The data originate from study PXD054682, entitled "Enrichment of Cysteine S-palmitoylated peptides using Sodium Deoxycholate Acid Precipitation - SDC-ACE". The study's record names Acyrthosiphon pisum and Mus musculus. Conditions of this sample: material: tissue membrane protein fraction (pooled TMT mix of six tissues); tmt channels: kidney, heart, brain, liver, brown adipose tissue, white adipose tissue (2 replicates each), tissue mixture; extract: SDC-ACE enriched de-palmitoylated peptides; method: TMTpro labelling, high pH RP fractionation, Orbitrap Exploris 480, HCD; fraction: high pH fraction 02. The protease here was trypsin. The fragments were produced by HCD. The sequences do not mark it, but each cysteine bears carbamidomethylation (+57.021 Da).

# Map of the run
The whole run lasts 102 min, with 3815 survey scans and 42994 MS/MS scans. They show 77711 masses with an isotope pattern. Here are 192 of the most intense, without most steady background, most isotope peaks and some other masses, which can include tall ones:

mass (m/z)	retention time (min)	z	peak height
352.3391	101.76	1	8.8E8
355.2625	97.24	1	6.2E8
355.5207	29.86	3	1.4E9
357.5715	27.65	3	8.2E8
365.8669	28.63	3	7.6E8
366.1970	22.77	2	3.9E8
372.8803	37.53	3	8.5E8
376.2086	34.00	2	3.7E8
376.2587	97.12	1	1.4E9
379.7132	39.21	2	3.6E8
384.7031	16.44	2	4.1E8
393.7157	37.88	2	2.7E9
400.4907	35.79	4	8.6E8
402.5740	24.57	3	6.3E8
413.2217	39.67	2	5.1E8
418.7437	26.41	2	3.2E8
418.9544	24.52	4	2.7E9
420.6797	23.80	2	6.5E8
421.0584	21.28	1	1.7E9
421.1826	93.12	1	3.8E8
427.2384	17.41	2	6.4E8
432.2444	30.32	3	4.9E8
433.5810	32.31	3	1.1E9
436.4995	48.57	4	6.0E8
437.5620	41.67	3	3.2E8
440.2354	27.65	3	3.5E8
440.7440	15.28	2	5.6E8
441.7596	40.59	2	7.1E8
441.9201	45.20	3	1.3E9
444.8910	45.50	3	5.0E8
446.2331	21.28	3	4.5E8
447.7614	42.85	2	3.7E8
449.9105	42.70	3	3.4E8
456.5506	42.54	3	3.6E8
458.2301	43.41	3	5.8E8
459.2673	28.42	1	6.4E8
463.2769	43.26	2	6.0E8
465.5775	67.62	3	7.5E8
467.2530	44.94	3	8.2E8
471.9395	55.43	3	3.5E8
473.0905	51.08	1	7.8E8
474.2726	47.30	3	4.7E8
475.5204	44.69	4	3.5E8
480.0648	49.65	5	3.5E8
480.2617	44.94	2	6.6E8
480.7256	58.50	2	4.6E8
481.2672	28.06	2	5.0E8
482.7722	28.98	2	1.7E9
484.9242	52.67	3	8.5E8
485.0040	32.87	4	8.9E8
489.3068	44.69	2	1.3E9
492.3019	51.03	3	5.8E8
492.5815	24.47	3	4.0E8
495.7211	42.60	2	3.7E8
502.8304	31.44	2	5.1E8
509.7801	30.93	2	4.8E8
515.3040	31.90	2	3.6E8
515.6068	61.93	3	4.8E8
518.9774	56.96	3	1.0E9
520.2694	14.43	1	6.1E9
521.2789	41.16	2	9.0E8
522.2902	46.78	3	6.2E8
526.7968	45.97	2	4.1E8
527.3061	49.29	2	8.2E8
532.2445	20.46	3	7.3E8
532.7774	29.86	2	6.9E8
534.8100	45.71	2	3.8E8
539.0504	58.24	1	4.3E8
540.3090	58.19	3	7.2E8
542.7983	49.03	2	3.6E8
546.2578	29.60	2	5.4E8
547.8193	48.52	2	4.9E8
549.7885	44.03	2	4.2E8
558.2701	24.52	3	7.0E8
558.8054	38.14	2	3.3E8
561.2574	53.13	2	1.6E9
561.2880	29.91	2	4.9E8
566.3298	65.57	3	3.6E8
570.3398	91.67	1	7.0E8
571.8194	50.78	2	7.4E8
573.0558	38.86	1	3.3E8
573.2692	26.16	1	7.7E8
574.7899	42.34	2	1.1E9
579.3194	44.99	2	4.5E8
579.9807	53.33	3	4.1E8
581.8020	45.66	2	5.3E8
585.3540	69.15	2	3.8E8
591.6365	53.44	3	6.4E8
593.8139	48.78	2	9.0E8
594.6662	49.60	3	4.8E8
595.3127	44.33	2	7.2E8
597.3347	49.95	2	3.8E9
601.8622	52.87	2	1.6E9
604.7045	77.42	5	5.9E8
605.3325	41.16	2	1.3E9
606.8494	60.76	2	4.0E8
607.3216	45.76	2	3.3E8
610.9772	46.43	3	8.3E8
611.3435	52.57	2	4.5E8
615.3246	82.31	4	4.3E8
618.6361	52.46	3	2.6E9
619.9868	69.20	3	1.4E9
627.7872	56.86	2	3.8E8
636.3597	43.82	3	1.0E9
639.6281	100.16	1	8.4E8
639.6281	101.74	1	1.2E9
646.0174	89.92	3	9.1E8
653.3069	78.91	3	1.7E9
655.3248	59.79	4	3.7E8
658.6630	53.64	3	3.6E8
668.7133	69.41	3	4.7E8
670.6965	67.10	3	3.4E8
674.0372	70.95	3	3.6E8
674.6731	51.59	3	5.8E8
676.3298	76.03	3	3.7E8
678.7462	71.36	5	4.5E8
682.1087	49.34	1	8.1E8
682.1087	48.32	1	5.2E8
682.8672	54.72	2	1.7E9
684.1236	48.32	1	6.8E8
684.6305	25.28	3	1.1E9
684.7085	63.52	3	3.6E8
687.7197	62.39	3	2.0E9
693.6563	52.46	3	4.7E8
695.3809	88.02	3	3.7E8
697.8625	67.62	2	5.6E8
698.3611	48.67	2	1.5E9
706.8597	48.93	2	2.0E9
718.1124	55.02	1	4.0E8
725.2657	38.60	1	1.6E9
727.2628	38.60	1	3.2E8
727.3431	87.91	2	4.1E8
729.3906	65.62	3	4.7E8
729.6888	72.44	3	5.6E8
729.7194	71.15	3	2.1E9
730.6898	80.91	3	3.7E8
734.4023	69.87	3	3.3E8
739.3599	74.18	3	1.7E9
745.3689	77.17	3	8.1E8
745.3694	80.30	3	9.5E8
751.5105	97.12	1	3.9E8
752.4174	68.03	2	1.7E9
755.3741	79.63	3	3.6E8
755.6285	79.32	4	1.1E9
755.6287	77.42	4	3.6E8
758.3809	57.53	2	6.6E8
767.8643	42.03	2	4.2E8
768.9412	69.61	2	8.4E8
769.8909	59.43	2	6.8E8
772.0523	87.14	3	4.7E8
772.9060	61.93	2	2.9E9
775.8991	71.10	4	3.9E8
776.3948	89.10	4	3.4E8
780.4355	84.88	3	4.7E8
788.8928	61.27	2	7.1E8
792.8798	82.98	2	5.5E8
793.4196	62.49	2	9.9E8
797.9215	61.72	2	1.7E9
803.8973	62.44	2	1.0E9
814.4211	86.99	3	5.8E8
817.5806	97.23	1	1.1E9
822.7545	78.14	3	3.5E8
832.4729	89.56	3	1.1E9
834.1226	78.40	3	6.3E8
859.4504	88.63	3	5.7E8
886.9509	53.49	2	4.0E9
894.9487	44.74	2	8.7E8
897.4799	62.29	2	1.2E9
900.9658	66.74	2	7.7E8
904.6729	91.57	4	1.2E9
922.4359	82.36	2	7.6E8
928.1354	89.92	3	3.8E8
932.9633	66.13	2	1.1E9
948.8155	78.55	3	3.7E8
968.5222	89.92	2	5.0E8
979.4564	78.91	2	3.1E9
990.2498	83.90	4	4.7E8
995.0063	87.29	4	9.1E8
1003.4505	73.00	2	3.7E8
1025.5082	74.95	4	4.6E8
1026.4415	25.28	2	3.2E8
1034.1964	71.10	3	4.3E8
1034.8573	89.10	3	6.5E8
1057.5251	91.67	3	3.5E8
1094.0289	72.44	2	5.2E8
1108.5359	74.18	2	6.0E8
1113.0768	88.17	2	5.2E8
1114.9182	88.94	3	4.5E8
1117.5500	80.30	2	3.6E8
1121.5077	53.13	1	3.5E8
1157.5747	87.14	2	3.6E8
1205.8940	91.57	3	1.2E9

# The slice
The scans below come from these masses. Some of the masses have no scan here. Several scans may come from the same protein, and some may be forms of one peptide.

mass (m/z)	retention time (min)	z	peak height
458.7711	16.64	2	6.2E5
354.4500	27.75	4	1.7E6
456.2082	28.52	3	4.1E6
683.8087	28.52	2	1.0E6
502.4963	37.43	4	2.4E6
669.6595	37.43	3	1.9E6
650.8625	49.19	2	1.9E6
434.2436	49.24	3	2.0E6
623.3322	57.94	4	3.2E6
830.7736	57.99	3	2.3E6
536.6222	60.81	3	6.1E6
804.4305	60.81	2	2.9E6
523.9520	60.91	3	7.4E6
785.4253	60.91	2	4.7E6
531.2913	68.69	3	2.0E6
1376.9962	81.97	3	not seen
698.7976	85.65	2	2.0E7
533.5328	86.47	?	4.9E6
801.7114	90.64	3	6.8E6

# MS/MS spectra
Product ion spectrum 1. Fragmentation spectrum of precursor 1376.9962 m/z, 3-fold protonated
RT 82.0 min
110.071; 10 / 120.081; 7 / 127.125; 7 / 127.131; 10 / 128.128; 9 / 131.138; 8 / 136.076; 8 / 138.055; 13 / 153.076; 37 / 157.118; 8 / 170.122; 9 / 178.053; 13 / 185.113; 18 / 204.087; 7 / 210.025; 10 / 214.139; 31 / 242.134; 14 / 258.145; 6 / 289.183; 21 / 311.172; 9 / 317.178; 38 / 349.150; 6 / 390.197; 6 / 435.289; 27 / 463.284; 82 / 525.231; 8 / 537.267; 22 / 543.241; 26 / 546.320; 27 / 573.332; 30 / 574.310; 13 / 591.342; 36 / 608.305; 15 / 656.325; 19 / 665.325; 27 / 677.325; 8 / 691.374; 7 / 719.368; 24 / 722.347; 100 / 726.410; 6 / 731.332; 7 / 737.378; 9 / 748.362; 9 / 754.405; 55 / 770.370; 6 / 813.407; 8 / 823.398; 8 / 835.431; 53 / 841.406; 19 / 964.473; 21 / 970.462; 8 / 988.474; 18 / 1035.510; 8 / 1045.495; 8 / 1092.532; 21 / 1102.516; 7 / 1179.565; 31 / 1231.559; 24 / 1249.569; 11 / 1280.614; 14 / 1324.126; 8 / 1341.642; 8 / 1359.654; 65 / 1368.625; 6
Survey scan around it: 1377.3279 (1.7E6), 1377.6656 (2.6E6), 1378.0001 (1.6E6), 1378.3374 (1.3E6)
Identified fragments:
y5: 665.325
y8 +GLE: 964.473
b9: 841.406
b10 +F: 988.474
b11 +N: 1102.516
b12^2 +L: 608.305
b14 +GS: 1359.654
b17^2 +TGQ: 823.398
b10-H2O: 970.462
b11-NH3^2: 543.241
b14-H2O: 1341.642
b15-NH3^2: 722.347
b23-NH3^2: 1231.559
internal-LGS: 258.145
internal-SFN: 349.150
immonium F: 120.081
Matches:
- SGAGEPRVSFNLGSTGQQICRM(ox)ENLSPVSSGLENEQFK picked at isotope +2 (confidence 50%)
- SGAGEPRVSFNLGSTGQQICRMENLSP(ox)VSSGLENEQFK picked at isotope +2 (confidence 5%)
The peaks do not settle the modification site.

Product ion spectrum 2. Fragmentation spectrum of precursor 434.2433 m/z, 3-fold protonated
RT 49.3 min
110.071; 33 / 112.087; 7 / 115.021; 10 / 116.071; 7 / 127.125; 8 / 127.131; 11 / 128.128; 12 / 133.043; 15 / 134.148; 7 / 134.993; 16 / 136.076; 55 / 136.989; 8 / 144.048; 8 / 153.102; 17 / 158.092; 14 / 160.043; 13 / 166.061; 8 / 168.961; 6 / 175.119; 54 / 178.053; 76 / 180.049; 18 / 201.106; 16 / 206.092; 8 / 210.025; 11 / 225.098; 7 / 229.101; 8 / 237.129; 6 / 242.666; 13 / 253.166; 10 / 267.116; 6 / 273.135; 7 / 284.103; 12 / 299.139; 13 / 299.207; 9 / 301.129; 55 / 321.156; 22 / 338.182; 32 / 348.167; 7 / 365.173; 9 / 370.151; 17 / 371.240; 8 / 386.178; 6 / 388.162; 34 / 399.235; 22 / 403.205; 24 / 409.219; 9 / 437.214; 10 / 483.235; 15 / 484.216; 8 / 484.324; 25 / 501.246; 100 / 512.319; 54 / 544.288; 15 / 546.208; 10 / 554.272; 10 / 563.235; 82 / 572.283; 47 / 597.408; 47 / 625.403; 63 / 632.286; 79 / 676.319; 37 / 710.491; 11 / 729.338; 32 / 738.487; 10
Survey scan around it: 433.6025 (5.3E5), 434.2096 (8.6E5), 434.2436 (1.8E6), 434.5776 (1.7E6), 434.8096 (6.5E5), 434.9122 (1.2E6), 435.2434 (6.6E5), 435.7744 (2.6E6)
Identified fragments:
y1 +R: 175.119
y3 +NN: 403.205
y4 +C: 563.235
y5 +L: 676.319
b3 +LRE: 399.235
b4 +L: 512.319
b5 +L: 625.403
b6 +L: 738.487
y1-NH3: 158.092
y3-NH3: 386.178
y4-NH3: 546.208
b2-NH3: 253.166
a3: 371.240
a4: 484.324
a5: 597.408
a6: 710.491
internal-LCN: 388.162
internal-LLCN: 501.246
immonium R-NH3: 112.087
immonium C(cam): 133.043
Matches:
- LRELLLCNNR (confidence 99%)

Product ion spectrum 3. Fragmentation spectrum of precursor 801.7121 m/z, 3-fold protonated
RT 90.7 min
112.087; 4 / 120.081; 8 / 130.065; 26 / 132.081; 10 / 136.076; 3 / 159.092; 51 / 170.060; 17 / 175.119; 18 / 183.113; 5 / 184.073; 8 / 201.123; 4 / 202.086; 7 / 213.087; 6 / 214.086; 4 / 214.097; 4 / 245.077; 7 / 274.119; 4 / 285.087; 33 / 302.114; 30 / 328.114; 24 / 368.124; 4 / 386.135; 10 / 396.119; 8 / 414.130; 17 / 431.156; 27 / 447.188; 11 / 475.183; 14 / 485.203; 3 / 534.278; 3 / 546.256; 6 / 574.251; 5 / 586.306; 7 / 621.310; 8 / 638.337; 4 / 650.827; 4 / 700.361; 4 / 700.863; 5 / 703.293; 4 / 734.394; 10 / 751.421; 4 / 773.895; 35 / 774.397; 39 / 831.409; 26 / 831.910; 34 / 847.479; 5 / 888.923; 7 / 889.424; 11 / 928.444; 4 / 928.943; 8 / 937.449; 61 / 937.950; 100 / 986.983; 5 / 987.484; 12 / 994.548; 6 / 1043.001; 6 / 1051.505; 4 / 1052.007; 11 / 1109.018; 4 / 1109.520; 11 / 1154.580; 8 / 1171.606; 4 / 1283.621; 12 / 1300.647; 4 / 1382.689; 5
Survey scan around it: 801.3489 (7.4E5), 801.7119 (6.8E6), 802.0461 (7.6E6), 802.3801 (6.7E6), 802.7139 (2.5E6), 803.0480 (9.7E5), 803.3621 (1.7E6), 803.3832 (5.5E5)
Identified fragments:
y1 +R: 175.119
y5: 638.337
y6 +L: 751.421
y9 +CFI: 1171.606
y9^2: 586.306
y10 +E: 1300.647
y10^2: 650.827
y11^2 +V: 700.361
y12^2 +F: 773.895
y13^2 +D: 831.409
y14^2 +D: 888.923
y15^2 +P: 937.449
y16^2 +V: 986.983
y17^2 +E: 1051.505
y18^2 +D: 1109.018
b2 +WD: 302.114
b3 +E: 431.156
y4-NH3: 534.278
y5-NH3: 621.310
y6-NH3: 734.394
y7-NH3: 847.479
y8-NH3: 994.548
y9-NH3: 1154.580
y10-NH3: 1283.621
y11-NH3: 1382.689
y15-H2O^2: 928.444
y15-NH3^2: 928.943
a2: 274.119
internal-LS-H2O: 183.113
internal-LS: 201.123
internal-PD: 213.087
internal-DE: 245.077
internal-PDD: 328.114
internal-PDDF: 475.183
internal-PDDFV: 574.251
internal-PDDFVE: 703.293
immonium R-NH3: 112.087
immonium F: 120.081
immonium Y: 136.076
immonium W: 159.092
y11^2 iso1: 700.863
y12^2 iso1: 774.397
y13^2 iso1: 831.910
y14^2 iso1: 889.424
y15^2 iso1: 937.950
y16^2 iso1: 987.484
y18^2 iso1: 1109.520
Matches:
- WDEVPDDFVECFILSGYRR (confidence 99%)

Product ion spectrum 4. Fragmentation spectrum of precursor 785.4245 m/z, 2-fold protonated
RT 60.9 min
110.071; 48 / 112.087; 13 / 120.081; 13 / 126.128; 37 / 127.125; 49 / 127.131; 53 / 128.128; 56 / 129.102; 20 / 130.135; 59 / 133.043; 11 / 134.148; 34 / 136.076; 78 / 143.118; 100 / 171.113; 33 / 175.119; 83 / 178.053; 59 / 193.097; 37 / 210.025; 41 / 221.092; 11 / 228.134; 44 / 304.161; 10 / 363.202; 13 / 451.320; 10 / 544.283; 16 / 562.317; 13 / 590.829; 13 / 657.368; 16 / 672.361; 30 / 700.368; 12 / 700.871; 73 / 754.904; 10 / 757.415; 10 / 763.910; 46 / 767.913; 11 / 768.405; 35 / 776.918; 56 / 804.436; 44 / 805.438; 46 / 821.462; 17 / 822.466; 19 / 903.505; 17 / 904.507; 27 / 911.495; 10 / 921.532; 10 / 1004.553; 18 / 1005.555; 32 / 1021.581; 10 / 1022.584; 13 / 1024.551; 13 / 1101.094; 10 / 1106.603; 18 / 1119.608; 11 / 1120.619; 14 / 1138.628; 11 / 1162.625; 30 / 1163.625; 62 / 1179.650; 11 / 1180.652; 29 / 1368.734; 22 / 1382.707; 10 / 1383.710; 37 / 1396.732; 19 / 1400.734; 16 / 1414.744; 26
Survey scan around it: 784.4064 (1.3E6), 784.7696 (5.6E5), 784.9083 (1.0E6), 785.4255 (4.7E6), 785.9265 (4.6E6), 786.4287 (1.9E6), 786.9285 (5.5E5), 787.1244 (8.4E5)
Identified fragments:
y1 +R: 175.119
y2 +E: 304.161
y6: 821.462
y8 +TV: 1021.581
y10 +GT: 1179.650
y12^2 +GY: 700.368
b2 +GI: 171.113
b3 +G: 228.134
y4-NH3: 544.283
y5-NH3: 657.368
y6-NH3: 804.436
y7-NH3: 903.505
y8-NH3: 1004.553
y10-NH3: 1162.625
y12-NH3: 1382.707
a2: 143.118
immonium R-NH3: 112.087
immonium F: 120.081
immonium Y: 136.076
Matches:
- GIGYGTTVFITRER (confidence 99%)

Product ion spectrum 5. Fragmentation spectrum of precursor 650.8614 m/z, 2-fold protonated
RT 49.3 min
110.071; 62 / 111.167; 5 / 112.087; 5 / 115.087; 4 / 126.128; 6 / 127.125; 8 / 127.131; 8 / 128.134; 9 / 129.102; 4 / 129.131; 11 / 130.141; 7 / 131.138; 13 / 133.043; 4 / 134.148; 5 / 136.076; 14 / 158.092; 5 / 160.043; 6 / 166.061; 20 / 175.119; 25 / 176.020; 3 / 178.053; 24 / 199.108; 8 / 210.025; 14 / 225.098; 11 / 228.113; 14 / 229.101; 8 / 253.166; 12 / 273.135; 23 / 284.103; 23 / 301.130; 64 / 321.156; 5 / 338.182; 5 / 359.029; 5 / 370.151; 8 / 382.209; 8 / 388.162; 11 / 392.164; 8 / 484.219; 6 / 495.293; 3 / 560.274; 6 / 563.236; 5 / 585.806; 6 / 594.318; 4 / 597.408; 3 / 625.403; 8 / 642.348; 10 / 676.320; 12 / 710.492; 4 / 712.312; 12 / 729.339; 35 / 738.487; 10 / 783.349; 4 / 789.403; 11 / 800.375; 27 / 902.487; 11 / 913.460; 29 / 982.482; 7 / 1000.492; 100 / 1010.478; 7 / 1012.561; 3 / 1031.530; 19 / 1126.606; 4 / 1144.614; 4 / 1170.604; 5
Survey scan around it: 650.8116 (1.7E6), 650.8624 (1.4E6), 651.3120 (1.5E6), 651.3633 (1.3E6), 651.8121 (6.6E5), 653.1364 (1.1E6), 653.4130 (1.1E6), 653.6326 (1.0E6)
The same neutral mass as scan 2, in a different charge state and at about the same time. Recurring here: that scan's b5, b6, y1, y4 and y5.
Identified fragments:
y1 +R: 175.119
y4 +CNN: 563.236
y5 +L: 676.320
y6 +L: 789.403
y7 +L: 902.487
y8 +E: 1031.530
y9^2 +R: 594.318
b5: 625.403
b6 +L: 738.487
b8 +CN: 1012.561
b9 +N: 1126.606
y1-NH3: 158.092
y9-NH3: 1170.604
y9-NH3^2: 585.806
b2-NH3: 253.166
b3-NH3: 382.209
b4-NH3: 495.293
a5: 597.408
a6: 710.492
prec-NH3^2: 642.348
immonium R-NH3: 112.087
immonium C(cam): 133.043
Matches:
- LRELLLCNNR (confidence 99%)
Apparently also in the isolation window: YHSLAPMYYR [z=2] - b2 301.130, y2 338.182, b3 388.162, y5 729.339, b7 800.375, y7 913.460, y8 1000.492

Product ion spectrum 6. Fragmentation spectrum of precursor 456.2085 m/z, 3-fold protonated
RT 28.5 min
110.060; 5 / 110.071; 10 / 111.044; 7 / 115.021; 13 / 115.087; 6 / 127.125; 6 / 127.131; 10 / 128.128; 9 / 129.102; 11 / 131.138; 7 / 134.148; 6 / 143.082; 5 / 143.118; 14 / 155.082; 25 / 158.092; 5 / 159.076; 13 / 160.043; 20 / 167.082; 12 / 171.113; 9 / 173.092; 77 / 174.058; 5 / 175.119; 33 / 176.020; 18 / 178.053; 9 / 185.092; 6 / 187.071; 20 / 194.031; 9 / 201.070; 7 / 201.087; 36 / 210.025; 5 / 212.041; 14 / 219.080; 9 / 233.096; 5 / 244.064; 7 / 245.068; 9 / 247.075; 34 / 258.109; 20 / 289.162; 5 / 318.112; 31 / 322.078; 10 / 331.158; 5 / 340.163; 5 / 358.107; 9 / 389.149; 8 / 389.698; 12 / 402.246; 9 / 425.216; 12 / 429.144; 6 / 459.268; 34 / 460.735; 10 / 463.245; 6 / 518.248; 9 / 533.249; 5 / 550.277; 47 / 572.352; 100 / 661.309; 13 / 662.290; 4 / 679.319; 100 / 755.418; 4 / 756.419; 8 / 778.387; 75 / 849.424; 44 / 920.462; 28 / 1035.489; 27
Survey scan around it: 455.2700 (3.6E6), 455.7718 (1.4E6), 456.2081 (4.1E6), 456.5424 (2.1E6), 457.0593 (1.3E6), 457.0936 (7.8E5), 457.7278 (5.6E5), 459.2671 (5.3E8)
Identified fragments:
y1 +R: 175.119
y3 +CK: 463.245
y4 +S: 550.277
y5 +E: 679.319
y5^2: 340.163
y6 +V: 778.387
y6^2: 389.698
y7 +A: 849.424
y7^2: 425.216
y8 +A: 920.462
y8^2: 460.735
y9 +D: 1035.489
y9^2: 518.248
b2 +AE: 201.087
y1-NH3: 158.092
y4-NH3: 533.249
y5-H2O: 661.309
y5-NH3: 662.290
y5-H2O^2: 331.158
b4-H2O: 429.144
a2: 173.092
internal-AA-CO: 115.087
internal-AA: 143.082
internal-AV-CO: 143.118
internal-DA-CO: 159.076
internal-AV: 171.113
internal-DA: 187.071
internal-MD-CO: 219.080
internal-MD: 247.075
internal-DAA: 258.109
internal-MDA: 318.112
internal-MDAA: 389.149
Matches:
- AEMDAAVESCKR (confidence 99%)

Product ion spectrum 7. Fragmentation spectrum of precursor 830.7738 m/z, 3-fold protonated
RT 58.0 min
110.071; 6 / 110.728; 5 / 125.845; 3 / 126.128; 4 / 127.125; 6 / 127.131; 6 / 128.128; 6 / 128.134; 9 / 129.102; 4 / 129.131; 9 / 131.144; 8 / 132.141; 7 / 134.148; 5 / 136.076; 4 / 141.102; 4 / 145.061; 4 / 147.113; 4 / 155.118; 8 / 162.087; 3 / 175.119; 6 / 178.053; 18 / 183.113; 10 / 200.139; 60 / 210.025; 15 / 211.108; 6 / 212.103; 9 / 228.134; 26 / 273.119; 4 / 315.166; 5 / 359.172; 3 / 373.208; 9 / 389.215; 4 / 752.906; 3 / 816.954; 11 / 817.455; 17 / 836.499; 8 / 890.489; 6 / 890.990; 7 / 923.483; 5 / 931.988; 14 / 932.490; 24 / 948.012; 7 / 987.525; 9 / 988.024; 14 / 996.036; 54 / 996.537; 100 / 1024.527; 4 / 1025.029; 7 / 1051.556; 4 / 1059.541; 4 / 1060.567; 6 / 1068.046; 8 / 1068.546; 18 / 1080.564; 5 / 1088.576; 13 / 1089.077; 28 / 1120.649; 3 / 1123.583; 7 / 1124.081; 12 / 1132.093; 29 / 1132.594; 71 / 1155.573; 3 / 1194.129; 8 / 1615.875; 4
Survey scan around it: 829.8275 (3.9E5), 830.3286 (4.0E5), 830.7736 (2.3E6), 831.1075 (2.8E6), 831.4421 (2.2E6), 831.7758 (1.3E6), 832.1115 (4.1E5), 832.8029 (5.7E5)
Identified fragments:
y1 +K: 147.113
y3 +PE: 373.208
y7: 836.499
y10 +NAV: 1120.649
y14^2: 816.954
y15^2 +F: 890.489
y17^2 +PN: 996.036
y19^2 +GQ: 1088.576
y20^2 +S: 1132.093
b2 +NL: 228.134
b3 +S: 315.166
y1-H2O: 129.102
y14-NH3: 1615.875
y17-NH3^2: 987.525
y18-NH3^2: 1051.556
y20-NH3^2: 1123.583
b2-NH3: 211.108
a2: 200.139
internal-SGQ: 273.119
internal-PNF: 359.172
y14^2 iso1: 817.455
y15^2 iso1: 890.990
y17-NH3^2 iso1: 988.024
y17^2 iso1: 996.537
y19^2 iso1: 1089.077
y20-NH3^2 iso1: 1124.081
y20^2 iso1: 1132.594
Matches:
- NLSGQPNFPCRVNAVPRPIPEK (confidence 90%)

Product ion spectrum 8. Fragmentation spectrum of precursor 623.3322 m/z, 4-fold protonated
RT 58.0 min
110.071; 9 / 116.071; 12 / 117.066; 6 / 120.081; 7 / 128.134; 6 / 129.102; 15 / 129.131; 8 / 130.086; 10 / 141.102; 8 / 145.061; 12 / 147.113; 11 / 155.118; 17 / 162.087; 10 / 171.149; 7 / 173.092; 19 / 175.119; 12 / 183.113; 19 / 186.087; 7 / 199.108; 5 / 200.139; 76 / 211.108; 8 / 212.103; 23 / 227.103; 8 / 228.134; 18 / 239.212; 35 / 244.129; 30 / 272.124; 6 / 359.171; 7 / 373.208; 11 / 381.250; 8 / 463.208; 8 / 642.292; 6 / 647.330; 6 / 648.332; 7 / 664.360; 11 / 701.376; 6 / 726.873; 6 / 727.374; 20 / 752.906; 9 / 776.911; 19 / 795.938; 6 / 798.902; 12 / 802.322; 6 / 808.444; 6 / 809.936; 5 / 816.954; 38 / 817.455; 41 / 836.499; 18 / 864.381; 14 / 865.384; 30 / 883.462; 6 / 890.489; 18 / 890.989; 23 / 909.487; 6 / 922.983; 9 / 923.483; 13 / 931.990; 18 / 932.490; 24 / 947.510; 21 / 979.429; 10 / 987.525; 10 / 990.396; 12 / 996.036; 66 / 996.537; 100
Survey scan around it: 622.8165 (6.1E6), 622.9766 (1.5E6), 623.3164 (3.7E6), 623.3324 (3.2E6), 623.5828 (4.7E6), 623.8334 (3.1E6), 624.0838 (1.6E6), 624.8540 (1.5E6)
Same neutral mass as scan 7, in a different charge state and at about the same time. The peaks in common include that scan's b2, y1, y3, y7, y14^2, y15^2 and y17^2.
Identified fragments:
y1 +K: 147.113
y3 +PE: 373.208
y7: 836.499
y14^2: 816.954
y15^2 +F: 890.489
y16^2 +N: 947.510
y17^2 +P: 996.036
y17^3: 664.360
b2 +NL: 228.134
y1-H2O: 129.102
y1-NH3: 130.086
y14-NH3^2: 808.444
y17-NH3^2: 987.525
b2-NH3: 211.108
a2: 200.139
internal-PNF: 359.171
immonium F: 120.081
y14^2 iso1: 817.455
y15^2 iso1: 890.989
y17^2 iso1: 996.537
Matches:
- NLSGQPNFPCRVNAVPRPIPEK (confidence 90%)

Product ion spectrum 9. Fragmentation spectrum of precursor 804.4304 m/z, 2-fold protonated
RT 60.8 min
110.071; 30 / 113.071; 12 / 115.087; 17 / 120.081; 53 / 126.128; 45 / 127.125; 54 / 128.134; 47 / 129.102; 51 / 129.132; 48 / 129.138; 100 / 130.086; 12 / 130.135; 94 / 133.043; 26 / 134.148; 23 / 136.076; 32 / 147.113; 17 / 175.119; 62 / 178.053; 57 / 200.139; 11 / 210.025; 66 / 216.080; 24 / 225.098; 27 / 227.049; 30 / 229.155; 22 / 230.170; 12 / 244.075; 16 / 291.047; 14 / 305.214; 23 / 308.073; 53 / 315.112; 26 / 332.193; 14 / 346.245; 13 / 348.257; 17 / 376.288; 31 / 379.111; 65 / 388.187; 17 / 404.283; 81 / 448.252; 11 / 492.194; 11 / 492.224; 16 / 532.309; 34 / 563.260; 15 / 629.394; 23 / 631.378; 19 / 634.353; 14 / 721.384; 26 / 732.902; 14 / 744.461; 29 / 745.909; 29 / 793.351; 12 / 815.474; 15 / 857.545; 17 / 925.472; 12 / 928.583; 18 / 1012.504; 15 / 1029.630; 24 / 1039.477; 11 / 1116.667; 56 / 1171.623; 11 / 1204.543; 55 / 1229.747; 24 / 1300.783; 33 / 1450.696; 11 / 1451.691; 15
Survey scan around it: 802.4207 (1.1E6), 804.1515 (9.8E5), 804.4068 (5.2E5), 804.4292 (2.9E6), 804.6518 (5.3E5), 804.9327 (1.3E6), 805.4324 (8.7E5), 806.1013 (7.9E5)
Identified fragments:
y1 +K: 147.113
y3 +AK: 346.245
y5 +GE: 532.309
y6 +V: 631.378
y7 +L: 744.461
y8 +I: 857.545
y9 +A: 928.583
y10 +T: 1029.630
y11 +S: 1116.667
y12 +L: 1229.747
y13 +A: 1300.783
b2 +CM(ox): 308.073
b3 +A: 379.111
b4 +L: 492.194
y1-H2O: 129.102
y1-NH3: 130.086
b2-CH4SO: 244.075
b3-CH4SO: 315.112
a1: 133.043
Matches:
- CM(ox)ALSTAILVGEAKK (confidence 99%)

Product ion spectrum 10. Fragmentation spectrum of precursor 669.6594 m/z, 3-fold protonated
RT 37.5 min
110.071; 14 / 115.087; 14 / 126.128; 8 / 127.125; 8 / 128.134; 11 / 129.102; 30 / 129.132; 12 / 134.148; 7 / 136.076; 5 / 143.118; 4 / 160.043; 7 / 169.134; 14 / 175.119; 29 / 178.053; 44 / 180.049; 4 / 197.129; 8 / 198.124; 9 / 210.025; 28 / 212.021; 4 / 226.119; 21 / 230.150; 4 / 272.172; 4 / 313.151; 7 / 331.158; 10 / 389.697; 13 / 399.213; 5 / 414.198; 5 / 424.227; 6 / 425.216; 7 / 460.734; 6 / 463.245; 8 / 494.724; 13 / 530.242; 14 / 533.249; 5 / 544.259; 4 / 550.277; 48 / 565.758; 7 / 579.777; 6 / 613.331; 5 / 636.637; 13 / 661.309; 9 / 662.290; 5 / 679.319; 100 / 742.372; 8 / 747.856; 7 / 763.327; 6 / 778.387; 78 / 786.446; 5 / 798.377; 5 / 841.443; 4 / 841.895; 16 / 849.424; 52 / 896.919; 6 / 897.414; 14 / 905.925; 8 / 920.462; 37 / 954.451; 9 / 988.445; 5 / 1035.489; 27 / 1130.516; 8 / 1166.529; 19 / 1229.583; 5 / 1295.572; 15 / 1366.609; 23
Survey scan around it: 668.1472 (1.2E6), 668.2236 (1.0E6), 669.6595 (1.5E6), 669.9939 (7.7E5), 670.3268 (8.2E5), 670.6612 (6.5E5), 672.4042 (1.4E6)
Relative to scan 6, this peptide measures about 640.35 Da heavier. Recurring here: that scan's y5, y6, y6^2, y7, y7^2, y8, y8^2 and y9. Shifted by that mass: scan 6's b2 to 841.443 (b8 here).
Identified fragments:
y1 +R: 175.119
y3 +CK: 463.245
y4 +S: 550.277
y5 +E: 679.319
y6 +V: 778.387
y6^2: 389.697
y7 +A: 849.424
y7^2: 425.216
y8 +A: 920.462
y8^2: 460.734
y9 +D: 1035.489
y10 +M: 1166.529
y11 +E: 1295.572
y12 +A: 1366.609
y13^2 +K: 747.856
y14^2 +T: 798.377
y15^2 +S: 841.895
y16^2 +Q: 905.925
y17^2 +P: 954.451
y17^3: 636.637
b2 +VP: 197.129
b8: 841.443
b10^2 +MD: 544.259
b11^2 +A: 579.777
b12 +A: 1229.583
y4-NH3: 533.249
y5-H2O: 661.309
y5-NH3: 662.290
y5-H2O^2: 331.158
y16-H2O^2: 896.919
y16-NH3^2: 897.414
a2: 169.134
internal-PQ-CO: 198.124
internal-PQ: 226.119
internal-TK: 230.150
internal-PQS: 313.151
internal-PQST: 414.198
internal-PQSTKA: 613.331
Matches:
- VPQSTKAEMDAAVESCKR (confidence 99%)

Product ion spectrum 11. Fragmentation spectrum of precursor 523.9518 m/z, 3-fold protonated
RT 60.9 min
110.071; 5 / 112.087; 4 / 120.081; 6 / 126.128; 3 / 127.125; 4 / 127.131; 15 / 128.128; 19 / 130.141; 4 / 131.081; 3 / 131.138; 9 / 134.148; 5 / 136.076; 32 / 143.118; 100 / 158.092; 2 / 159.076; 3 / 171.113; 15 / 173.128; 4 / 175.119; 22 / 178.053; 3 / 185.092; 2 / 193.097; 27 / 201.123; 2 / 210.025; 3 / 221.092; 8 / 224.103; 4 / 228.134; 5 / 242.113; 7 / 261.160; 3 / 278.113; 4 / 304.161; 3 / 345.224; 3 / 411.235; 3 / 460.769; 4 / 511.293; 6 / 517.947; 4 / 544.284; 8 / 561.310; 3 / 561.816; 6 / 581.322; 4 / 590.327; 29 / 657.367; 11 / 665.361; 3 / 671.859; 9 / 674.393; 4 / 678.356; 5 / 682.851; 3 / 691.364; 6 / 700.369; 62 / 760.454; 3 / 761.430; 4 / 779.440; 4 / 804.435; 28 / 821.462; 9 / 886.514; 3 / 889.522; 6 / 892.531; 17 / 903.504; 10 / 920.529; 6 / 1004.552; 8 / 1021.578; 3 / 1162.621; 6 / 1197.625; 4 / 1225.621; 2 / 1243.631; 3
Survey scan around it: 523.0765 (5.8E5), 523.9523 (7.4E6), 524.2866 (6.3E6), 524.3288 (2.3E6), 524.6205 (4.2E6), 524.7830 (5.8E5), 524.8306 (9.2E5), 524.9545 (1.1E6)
Same neutral mass as scan 4, in a different charge state and at about the same time. Shared peaks include scan 4's b2, b3, y1, y2, y6, y8 and y12^2.
Identified fragments:
y1 +R: 175.119
y2 +E: 304.161
y4 +TR: 561.310
y5 +I: 674.393
y6 +F: 821.462
y6^2: 411.235
y7 +V: 920.529
y7^2: 460.769
y8 +T: 1021.578
y8^2: 511.293
y9^2 +T: 561.816
y10^2 +G: 590.327
y11^2 +Y: 671.859
y12^2 +G: 700.369
b2 +GI: 171.113
b3 +G: 228.134
y1-NH3: 158.092
y4-NH3: 544.284
y5-NH3: 657.367
y6-NH3: 804.435
y7-NH3: 903.504
y8-NH3: 1004.552
y10-NH3: 1162.621
y10-H2O^2: 581.322
y12-H2O^2: 691.364
a2: 143.118
prec-H2O^3: 517.947
internal-GT-CO: 131.081
internal-GT: 159.076
internal-TV-CO: 173.128
internal-GY-CO: 193.097
internal-TV: 201.123
internal-GY: 221.092
internal-FI: 261.160
internal-GYG: 278.113
immonium R-NH3: 112.087
immonium F: 120.081
immonium Y: 136.076
Matches:
- GIGYGTTVFITRER (confidence 99%)

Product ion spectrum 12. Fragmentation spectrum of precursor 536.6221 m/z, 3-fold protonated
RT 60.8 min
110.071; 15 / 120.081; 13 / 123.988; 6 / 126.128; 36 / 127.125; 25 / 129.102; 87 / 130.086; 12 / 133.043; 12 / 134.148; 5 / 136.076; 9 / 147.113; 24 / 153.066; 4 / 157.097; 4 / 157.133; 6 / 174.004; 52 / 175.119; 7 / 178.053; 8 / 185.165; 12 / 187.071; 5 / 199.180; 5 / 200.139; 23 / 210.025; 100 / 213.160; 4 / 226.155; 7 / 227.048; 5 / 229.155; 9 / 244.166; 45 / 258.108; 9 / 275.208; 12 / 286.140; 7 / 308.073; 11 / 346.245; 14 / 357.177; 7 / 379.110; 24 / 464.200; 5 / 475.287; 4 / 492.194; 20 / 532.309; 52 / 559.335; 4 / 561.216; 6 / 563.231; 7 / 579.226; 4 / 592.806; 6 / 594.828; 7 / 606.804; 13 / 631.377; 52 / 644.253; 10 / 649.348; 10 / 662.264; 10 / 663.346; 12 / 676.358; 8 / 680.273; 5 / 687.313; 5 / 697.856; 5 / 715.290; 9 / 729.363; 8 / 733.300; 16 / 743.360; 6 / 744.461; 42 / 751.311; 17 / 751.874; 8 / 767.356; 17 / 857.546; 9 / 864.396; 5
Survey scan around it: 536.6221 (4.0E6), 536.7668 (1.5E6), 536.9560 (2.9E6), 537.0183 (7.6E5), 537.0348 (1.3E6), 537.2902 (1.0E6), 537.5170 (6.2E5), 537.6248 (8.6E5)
The same neutral mass as scan 9, in a different charge state and at about the same time. The peaks in common include scan 9's b3, b4, y1, y3, y5, y6, y7 and y8.
Identified fragments:
y1 +K: 147.113
y2 +K: 275.208
y3 +A: 346.245
y4 +E: 475.287
y5 +G: 532.309
y6 +V: 631.377
y7 +L: 744.461
y8 +I: 857.546
b2 +CM(ox): 308.073
b3 +A: 379.110
b4 +L: 492.194
b5 +S: 579.226
b6 +T: 680.273
b7 +A: 751.311
b8 +I: 864.396
y1-H2O: 129.102
y1-NH3: 130.086
b5-H2O: 561.216
b6-H2O: 662.264
b7-CH4SO: 687.313
b7-H2O: 733.300
a1: 133.043
a4: 464.200
internal-GEA: 258.108
internal-VGE: 286.140
internal-VGEA: 357.177
Matches:
- CM(ox)ALSTAILVGEAKK (confidence 99%)

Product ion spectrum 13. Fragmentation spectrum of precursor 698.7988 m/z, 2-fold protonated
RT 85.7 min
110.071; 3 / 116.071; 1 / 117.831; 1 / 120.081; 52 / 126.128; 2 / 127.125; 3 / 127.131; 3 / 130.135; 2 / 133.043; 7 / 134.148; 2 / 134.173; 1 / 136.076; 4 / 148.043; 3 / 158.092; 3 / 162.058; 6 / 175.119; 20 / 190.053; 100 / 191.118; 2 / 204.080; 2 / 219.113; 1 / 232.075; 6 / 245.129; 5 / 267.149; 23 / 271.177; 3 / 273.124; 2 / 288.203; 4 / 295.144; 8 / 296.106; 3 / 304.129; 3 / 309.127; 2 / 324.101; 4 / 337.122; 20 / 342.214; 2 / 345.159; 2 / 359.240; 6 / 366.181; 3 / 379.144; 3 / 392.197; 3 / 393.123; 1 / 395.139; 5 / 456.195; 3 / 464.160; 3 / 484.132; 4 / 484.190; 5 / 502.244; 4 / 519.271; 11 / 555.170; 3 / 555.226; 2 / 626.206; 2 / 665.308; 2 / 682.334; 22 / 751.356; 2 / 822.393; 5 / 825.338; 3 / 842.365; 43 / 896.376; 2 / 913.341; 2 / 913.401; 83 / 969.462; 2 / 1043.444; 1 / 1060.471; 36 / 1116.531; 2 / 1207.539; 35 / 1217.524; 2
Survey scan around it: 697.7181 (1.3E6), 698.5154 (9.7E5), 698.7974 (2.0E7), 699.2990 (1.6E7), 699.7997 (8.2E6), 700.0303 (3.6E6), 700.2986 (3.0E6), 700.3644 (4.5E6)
Identified fragments:
y1 +R: 175.119
y2 +L: 288.203
y3 +A: 359.240
y4 +C: 519.271
y5 +Y: 682.334
y6 +C: 842.365
y7 +A: 913.401
y8 +F: 1060.471
y9 +F: 1207.539
b1 +(ac)-M(ox): 190.053
b2 +F: 337.122
b3 +F: 484.190
b4 +A: 555.226
y1-NH3: 158.092
y2-NH3: 271.177
y3-NH3: 342.214
y4-NH3: 502.244
y5-NH3: 665.308
y6-NH3: 825.338
y7-NH3: 896.376
y8-NH3: 1043.444
b2-CH4SO: 273.124
a1: 162.058
a2: 309.127
a3: 456.195
internal-FA-CO: 191.118
internal-AC-CO: 204.080
internal-FA: 219.113
internal-AC: 232.075
internal-FF-CO: 267.149
internal-FF: 295.144
internal-CY-CO: 296.106
internal-CY: 324.101
internal-CAL: 345.159
internal-FFA: 366.181
internal-FAC: 379.144
internal-ACY: 395.139
internal-CYC: 484.132
internal-ACYC: 555.170
immonium F: 120.081
immonium C(cam): 133.043
immonium Y: 136.076
Matches:
- (ac)-M(ox)FFACYCALR (confidence 99%)

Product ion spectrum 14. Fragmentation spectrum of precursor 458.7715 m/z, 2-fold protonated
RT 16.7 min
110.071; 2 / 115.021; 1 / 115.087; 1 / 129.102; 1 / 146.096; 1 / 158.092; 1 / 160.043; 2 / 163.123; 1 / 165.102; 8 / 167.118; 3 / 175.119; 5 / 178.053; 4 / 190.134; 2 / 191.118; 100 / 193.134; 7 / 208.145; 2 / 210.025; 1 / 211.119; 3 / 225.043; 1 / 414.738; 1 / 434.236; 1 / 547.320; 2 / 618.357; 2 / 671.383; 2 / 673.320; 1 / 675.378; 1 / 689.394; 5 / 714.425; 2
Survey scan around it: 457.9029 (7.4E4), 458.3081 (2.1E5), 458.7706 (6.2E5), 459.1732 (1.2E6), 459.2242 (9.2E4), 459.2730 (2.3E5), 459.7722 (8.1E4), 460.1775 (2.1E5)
Identified fragments:
y1 +R: 175.119
y4 +TSA: 434.236
y5 +L: 547.320
y6 +A: 618.357
y7 +A: 689.394
b7: 671.383
y1-NH3: 158.092
y8-NH3^2: 414.738
b2-NH3: 211.119
Matches:
- ARAALTSAR (confidence 90%)

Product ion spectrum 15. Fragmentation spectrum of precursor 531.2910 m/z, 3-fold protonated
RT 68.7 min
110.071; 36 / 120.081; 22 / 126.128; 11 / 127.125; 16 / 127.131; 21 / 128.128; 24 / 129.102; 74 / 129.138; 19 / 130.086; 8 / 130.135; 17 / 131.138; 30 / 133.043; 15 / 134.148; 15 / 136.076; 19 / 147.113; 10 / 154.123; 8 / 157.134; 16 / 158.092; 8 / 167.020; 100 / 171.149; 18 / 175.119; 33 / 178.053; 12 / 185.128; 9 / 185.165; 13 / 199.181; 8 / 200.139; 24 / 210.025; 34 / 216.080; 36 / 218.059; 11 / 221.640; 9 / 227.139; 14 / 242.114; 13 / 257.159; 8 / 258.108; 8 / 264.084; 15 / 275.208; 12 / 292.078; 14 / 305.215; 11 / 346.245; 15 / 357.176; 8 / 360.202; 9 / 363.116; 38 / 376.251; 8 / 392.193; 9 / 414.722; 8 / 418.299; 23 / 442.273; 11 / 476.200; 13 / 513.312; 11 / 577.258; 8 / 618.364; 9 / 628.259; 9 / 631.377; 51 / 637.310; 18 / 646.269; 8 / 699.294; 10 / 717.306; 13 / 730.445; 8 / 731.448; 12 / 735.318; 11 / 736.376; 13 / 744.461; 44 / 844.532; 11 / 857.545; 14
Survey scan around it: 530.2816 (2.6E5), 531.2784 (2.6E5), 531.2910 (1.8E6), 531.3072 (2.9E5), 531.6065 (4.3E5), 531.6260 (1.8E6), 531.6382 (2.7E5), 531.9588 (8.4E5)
Relative to scan 12, the neutral mass is about 15.99 Da lighter. The peaks in common include that scan's y1, y2, y3, y6, y7 and y8. Shifted by that mass: scan 12's b2 to 292.078, b3 to 363.116, b4 to 476.200, b7 to 735.318.
Identified fragments:
y1 +K: 147.113
y2 +K: 275.208
y3 +A: 346.245
y6 +VGE: 631.377
y7 +L: 744.461
y8 +I: 857.545
b2 +CM: 292.078
b3 +A: 363.116
b4 +L: 476.200
b7 +STA: 735.318
y1-H2O: 129.102
y1-NH3: 130.086
b6-H2O: 646.269
b7-H2O: 717.306
a1: 133.043
a2: 264.084
internal-GEA: 258.108
internal-VGEA: 357.176
Matches:
- CMALSTAILVGEAKK (confidence 99%)

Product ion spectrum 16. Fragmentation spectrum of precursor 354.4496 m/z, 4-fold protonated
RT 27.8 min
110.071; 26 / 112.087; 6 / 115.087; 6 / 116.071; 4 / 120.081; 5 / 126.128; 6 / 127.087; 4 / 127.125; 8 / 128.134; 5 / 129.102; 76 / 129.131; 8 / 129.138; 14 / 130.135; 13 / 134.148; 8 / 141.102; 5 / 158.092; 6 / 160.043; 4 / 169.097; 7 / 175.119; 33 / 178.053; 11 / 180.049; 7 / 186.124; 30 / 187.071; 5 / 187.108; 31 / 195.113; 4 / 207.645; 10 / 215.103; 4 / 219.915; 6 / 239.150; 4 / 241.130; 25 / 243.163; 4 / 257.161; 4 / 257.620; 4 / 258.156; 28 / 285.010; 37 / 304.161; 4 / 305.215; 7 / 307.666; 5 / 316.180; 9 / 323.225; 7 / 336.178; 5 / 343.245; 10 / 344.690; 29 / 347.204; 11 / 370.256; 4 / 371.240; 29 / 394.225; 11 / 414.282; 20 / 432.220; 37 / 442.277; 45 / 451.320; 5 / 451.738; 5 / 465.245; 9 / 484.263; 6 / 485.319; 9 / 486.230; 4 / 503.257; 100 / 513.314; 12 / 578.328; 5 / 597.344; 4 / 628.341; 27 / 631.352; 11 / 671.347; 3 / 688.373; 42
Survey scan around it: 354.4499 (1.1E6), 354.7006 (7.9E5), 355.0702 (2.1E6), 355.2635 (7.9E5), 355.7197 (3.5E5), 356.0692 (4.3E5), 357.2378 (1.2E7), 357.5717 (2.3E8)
Identified fragments:
y1 +R: 175.119
y2 +E: 304.161
y4 +GA: 432.220
y5 +A: 503.257
y6 +K: 631.352
y6^2: 316.180
y7 +G: 688.373
y7^2: 344.690
y8^2 +V: 394.225
y9^2 +D: 451.738
b2 +TR: 258.156
b3 +L: 371.240
b3^2: 186.124
b4 +A: 442.277
b5 +A: 513.314
b5^2: 257.161
b6 +D: 628.341
y1-NH3: 158.092
y5-NH3: 486.230
y6-NH3^2: 307.666
y7-NH3: 671.347
y7-NH3^2: 336.178
b2-NH3: 241.130
a3: 343.245
a4: 414.282
a5: 485.319
internal-AD: 187.071
internal-DV-CO: 187.108
internal-DV: 215.103
immonium R-NH3: 112.087
Matches:
- TRLAADVGKAGAER (confidence 99%)

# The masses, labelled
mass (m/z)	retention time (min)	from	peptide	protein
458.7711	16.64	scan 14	ARAALTSAR	Psmd11
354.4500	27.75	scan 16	TRLAADVGKAGAER	Slc25a5
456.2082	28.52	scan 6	AEMDAAVESCKR	Aldh6a1
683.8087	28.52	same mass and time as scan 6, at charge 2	AEMDAAVESCKR	Aldh6a1
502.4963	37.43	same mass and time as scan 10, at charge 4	VPQSTKAEMDAAVESCKR	Aldh6a1
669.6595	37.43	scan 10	VPQSTKAEMDAAVESCKR	Aldh6a1
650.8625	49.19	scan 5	LRELLLCNNR	Rabggta
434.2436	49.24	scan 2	LRELLLCNNR	Rabggta
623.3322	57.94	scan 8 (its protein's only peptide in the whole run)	NLSGQPNFPCRVNAVPRPIPEK	Tm9sf3 (rests on one peptide)
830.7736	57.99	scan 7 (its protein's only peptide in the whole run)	NLSGQPNFPCRVNAVPRPIPEK	Tm9sf3 (rests on one peptide)
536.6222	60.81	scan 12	CM(ox)ALSTAILVGEAKK	Aldh6a1
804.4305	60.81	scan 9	CM(ox)ALSTAILVGEAKK	Aldh6a1
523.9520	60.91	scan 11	GIGYGTTVFITRER	Mep1b
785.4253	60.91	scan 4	GIGYGTTVFITRER	Mep1b
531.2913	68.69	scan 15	CMALSTAILVGEAKK	Aldh6a1
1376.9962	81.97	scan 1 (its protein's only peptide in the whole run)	SGAGEPRVSFNLGSTGQQICRM(ox)ENLSPVSSGLENEQFK picked at isotope +2 (uncertain)	Ppm1e, if the peptide is right (rests on one peptide)
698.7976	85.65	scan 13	(ac)-M(ox)FFACYCALR	Dlg2
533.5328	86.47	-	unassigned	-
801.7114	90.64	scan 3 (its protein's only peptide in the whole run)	WDEVPDDFVECFILSGYRR	Paqr9 (rests on one peptide)

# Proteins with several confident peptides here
- Scans 6, 9, 10, 12 and 15: 3 peptides of Methylmalonate-semialdehyde/malonate-semialdehyde dehydrogenase [acylating], mitochondrial (Aldh6a1, Q9EQ20). These scans cover residues 71-88 and 317-331 of its 535 residues.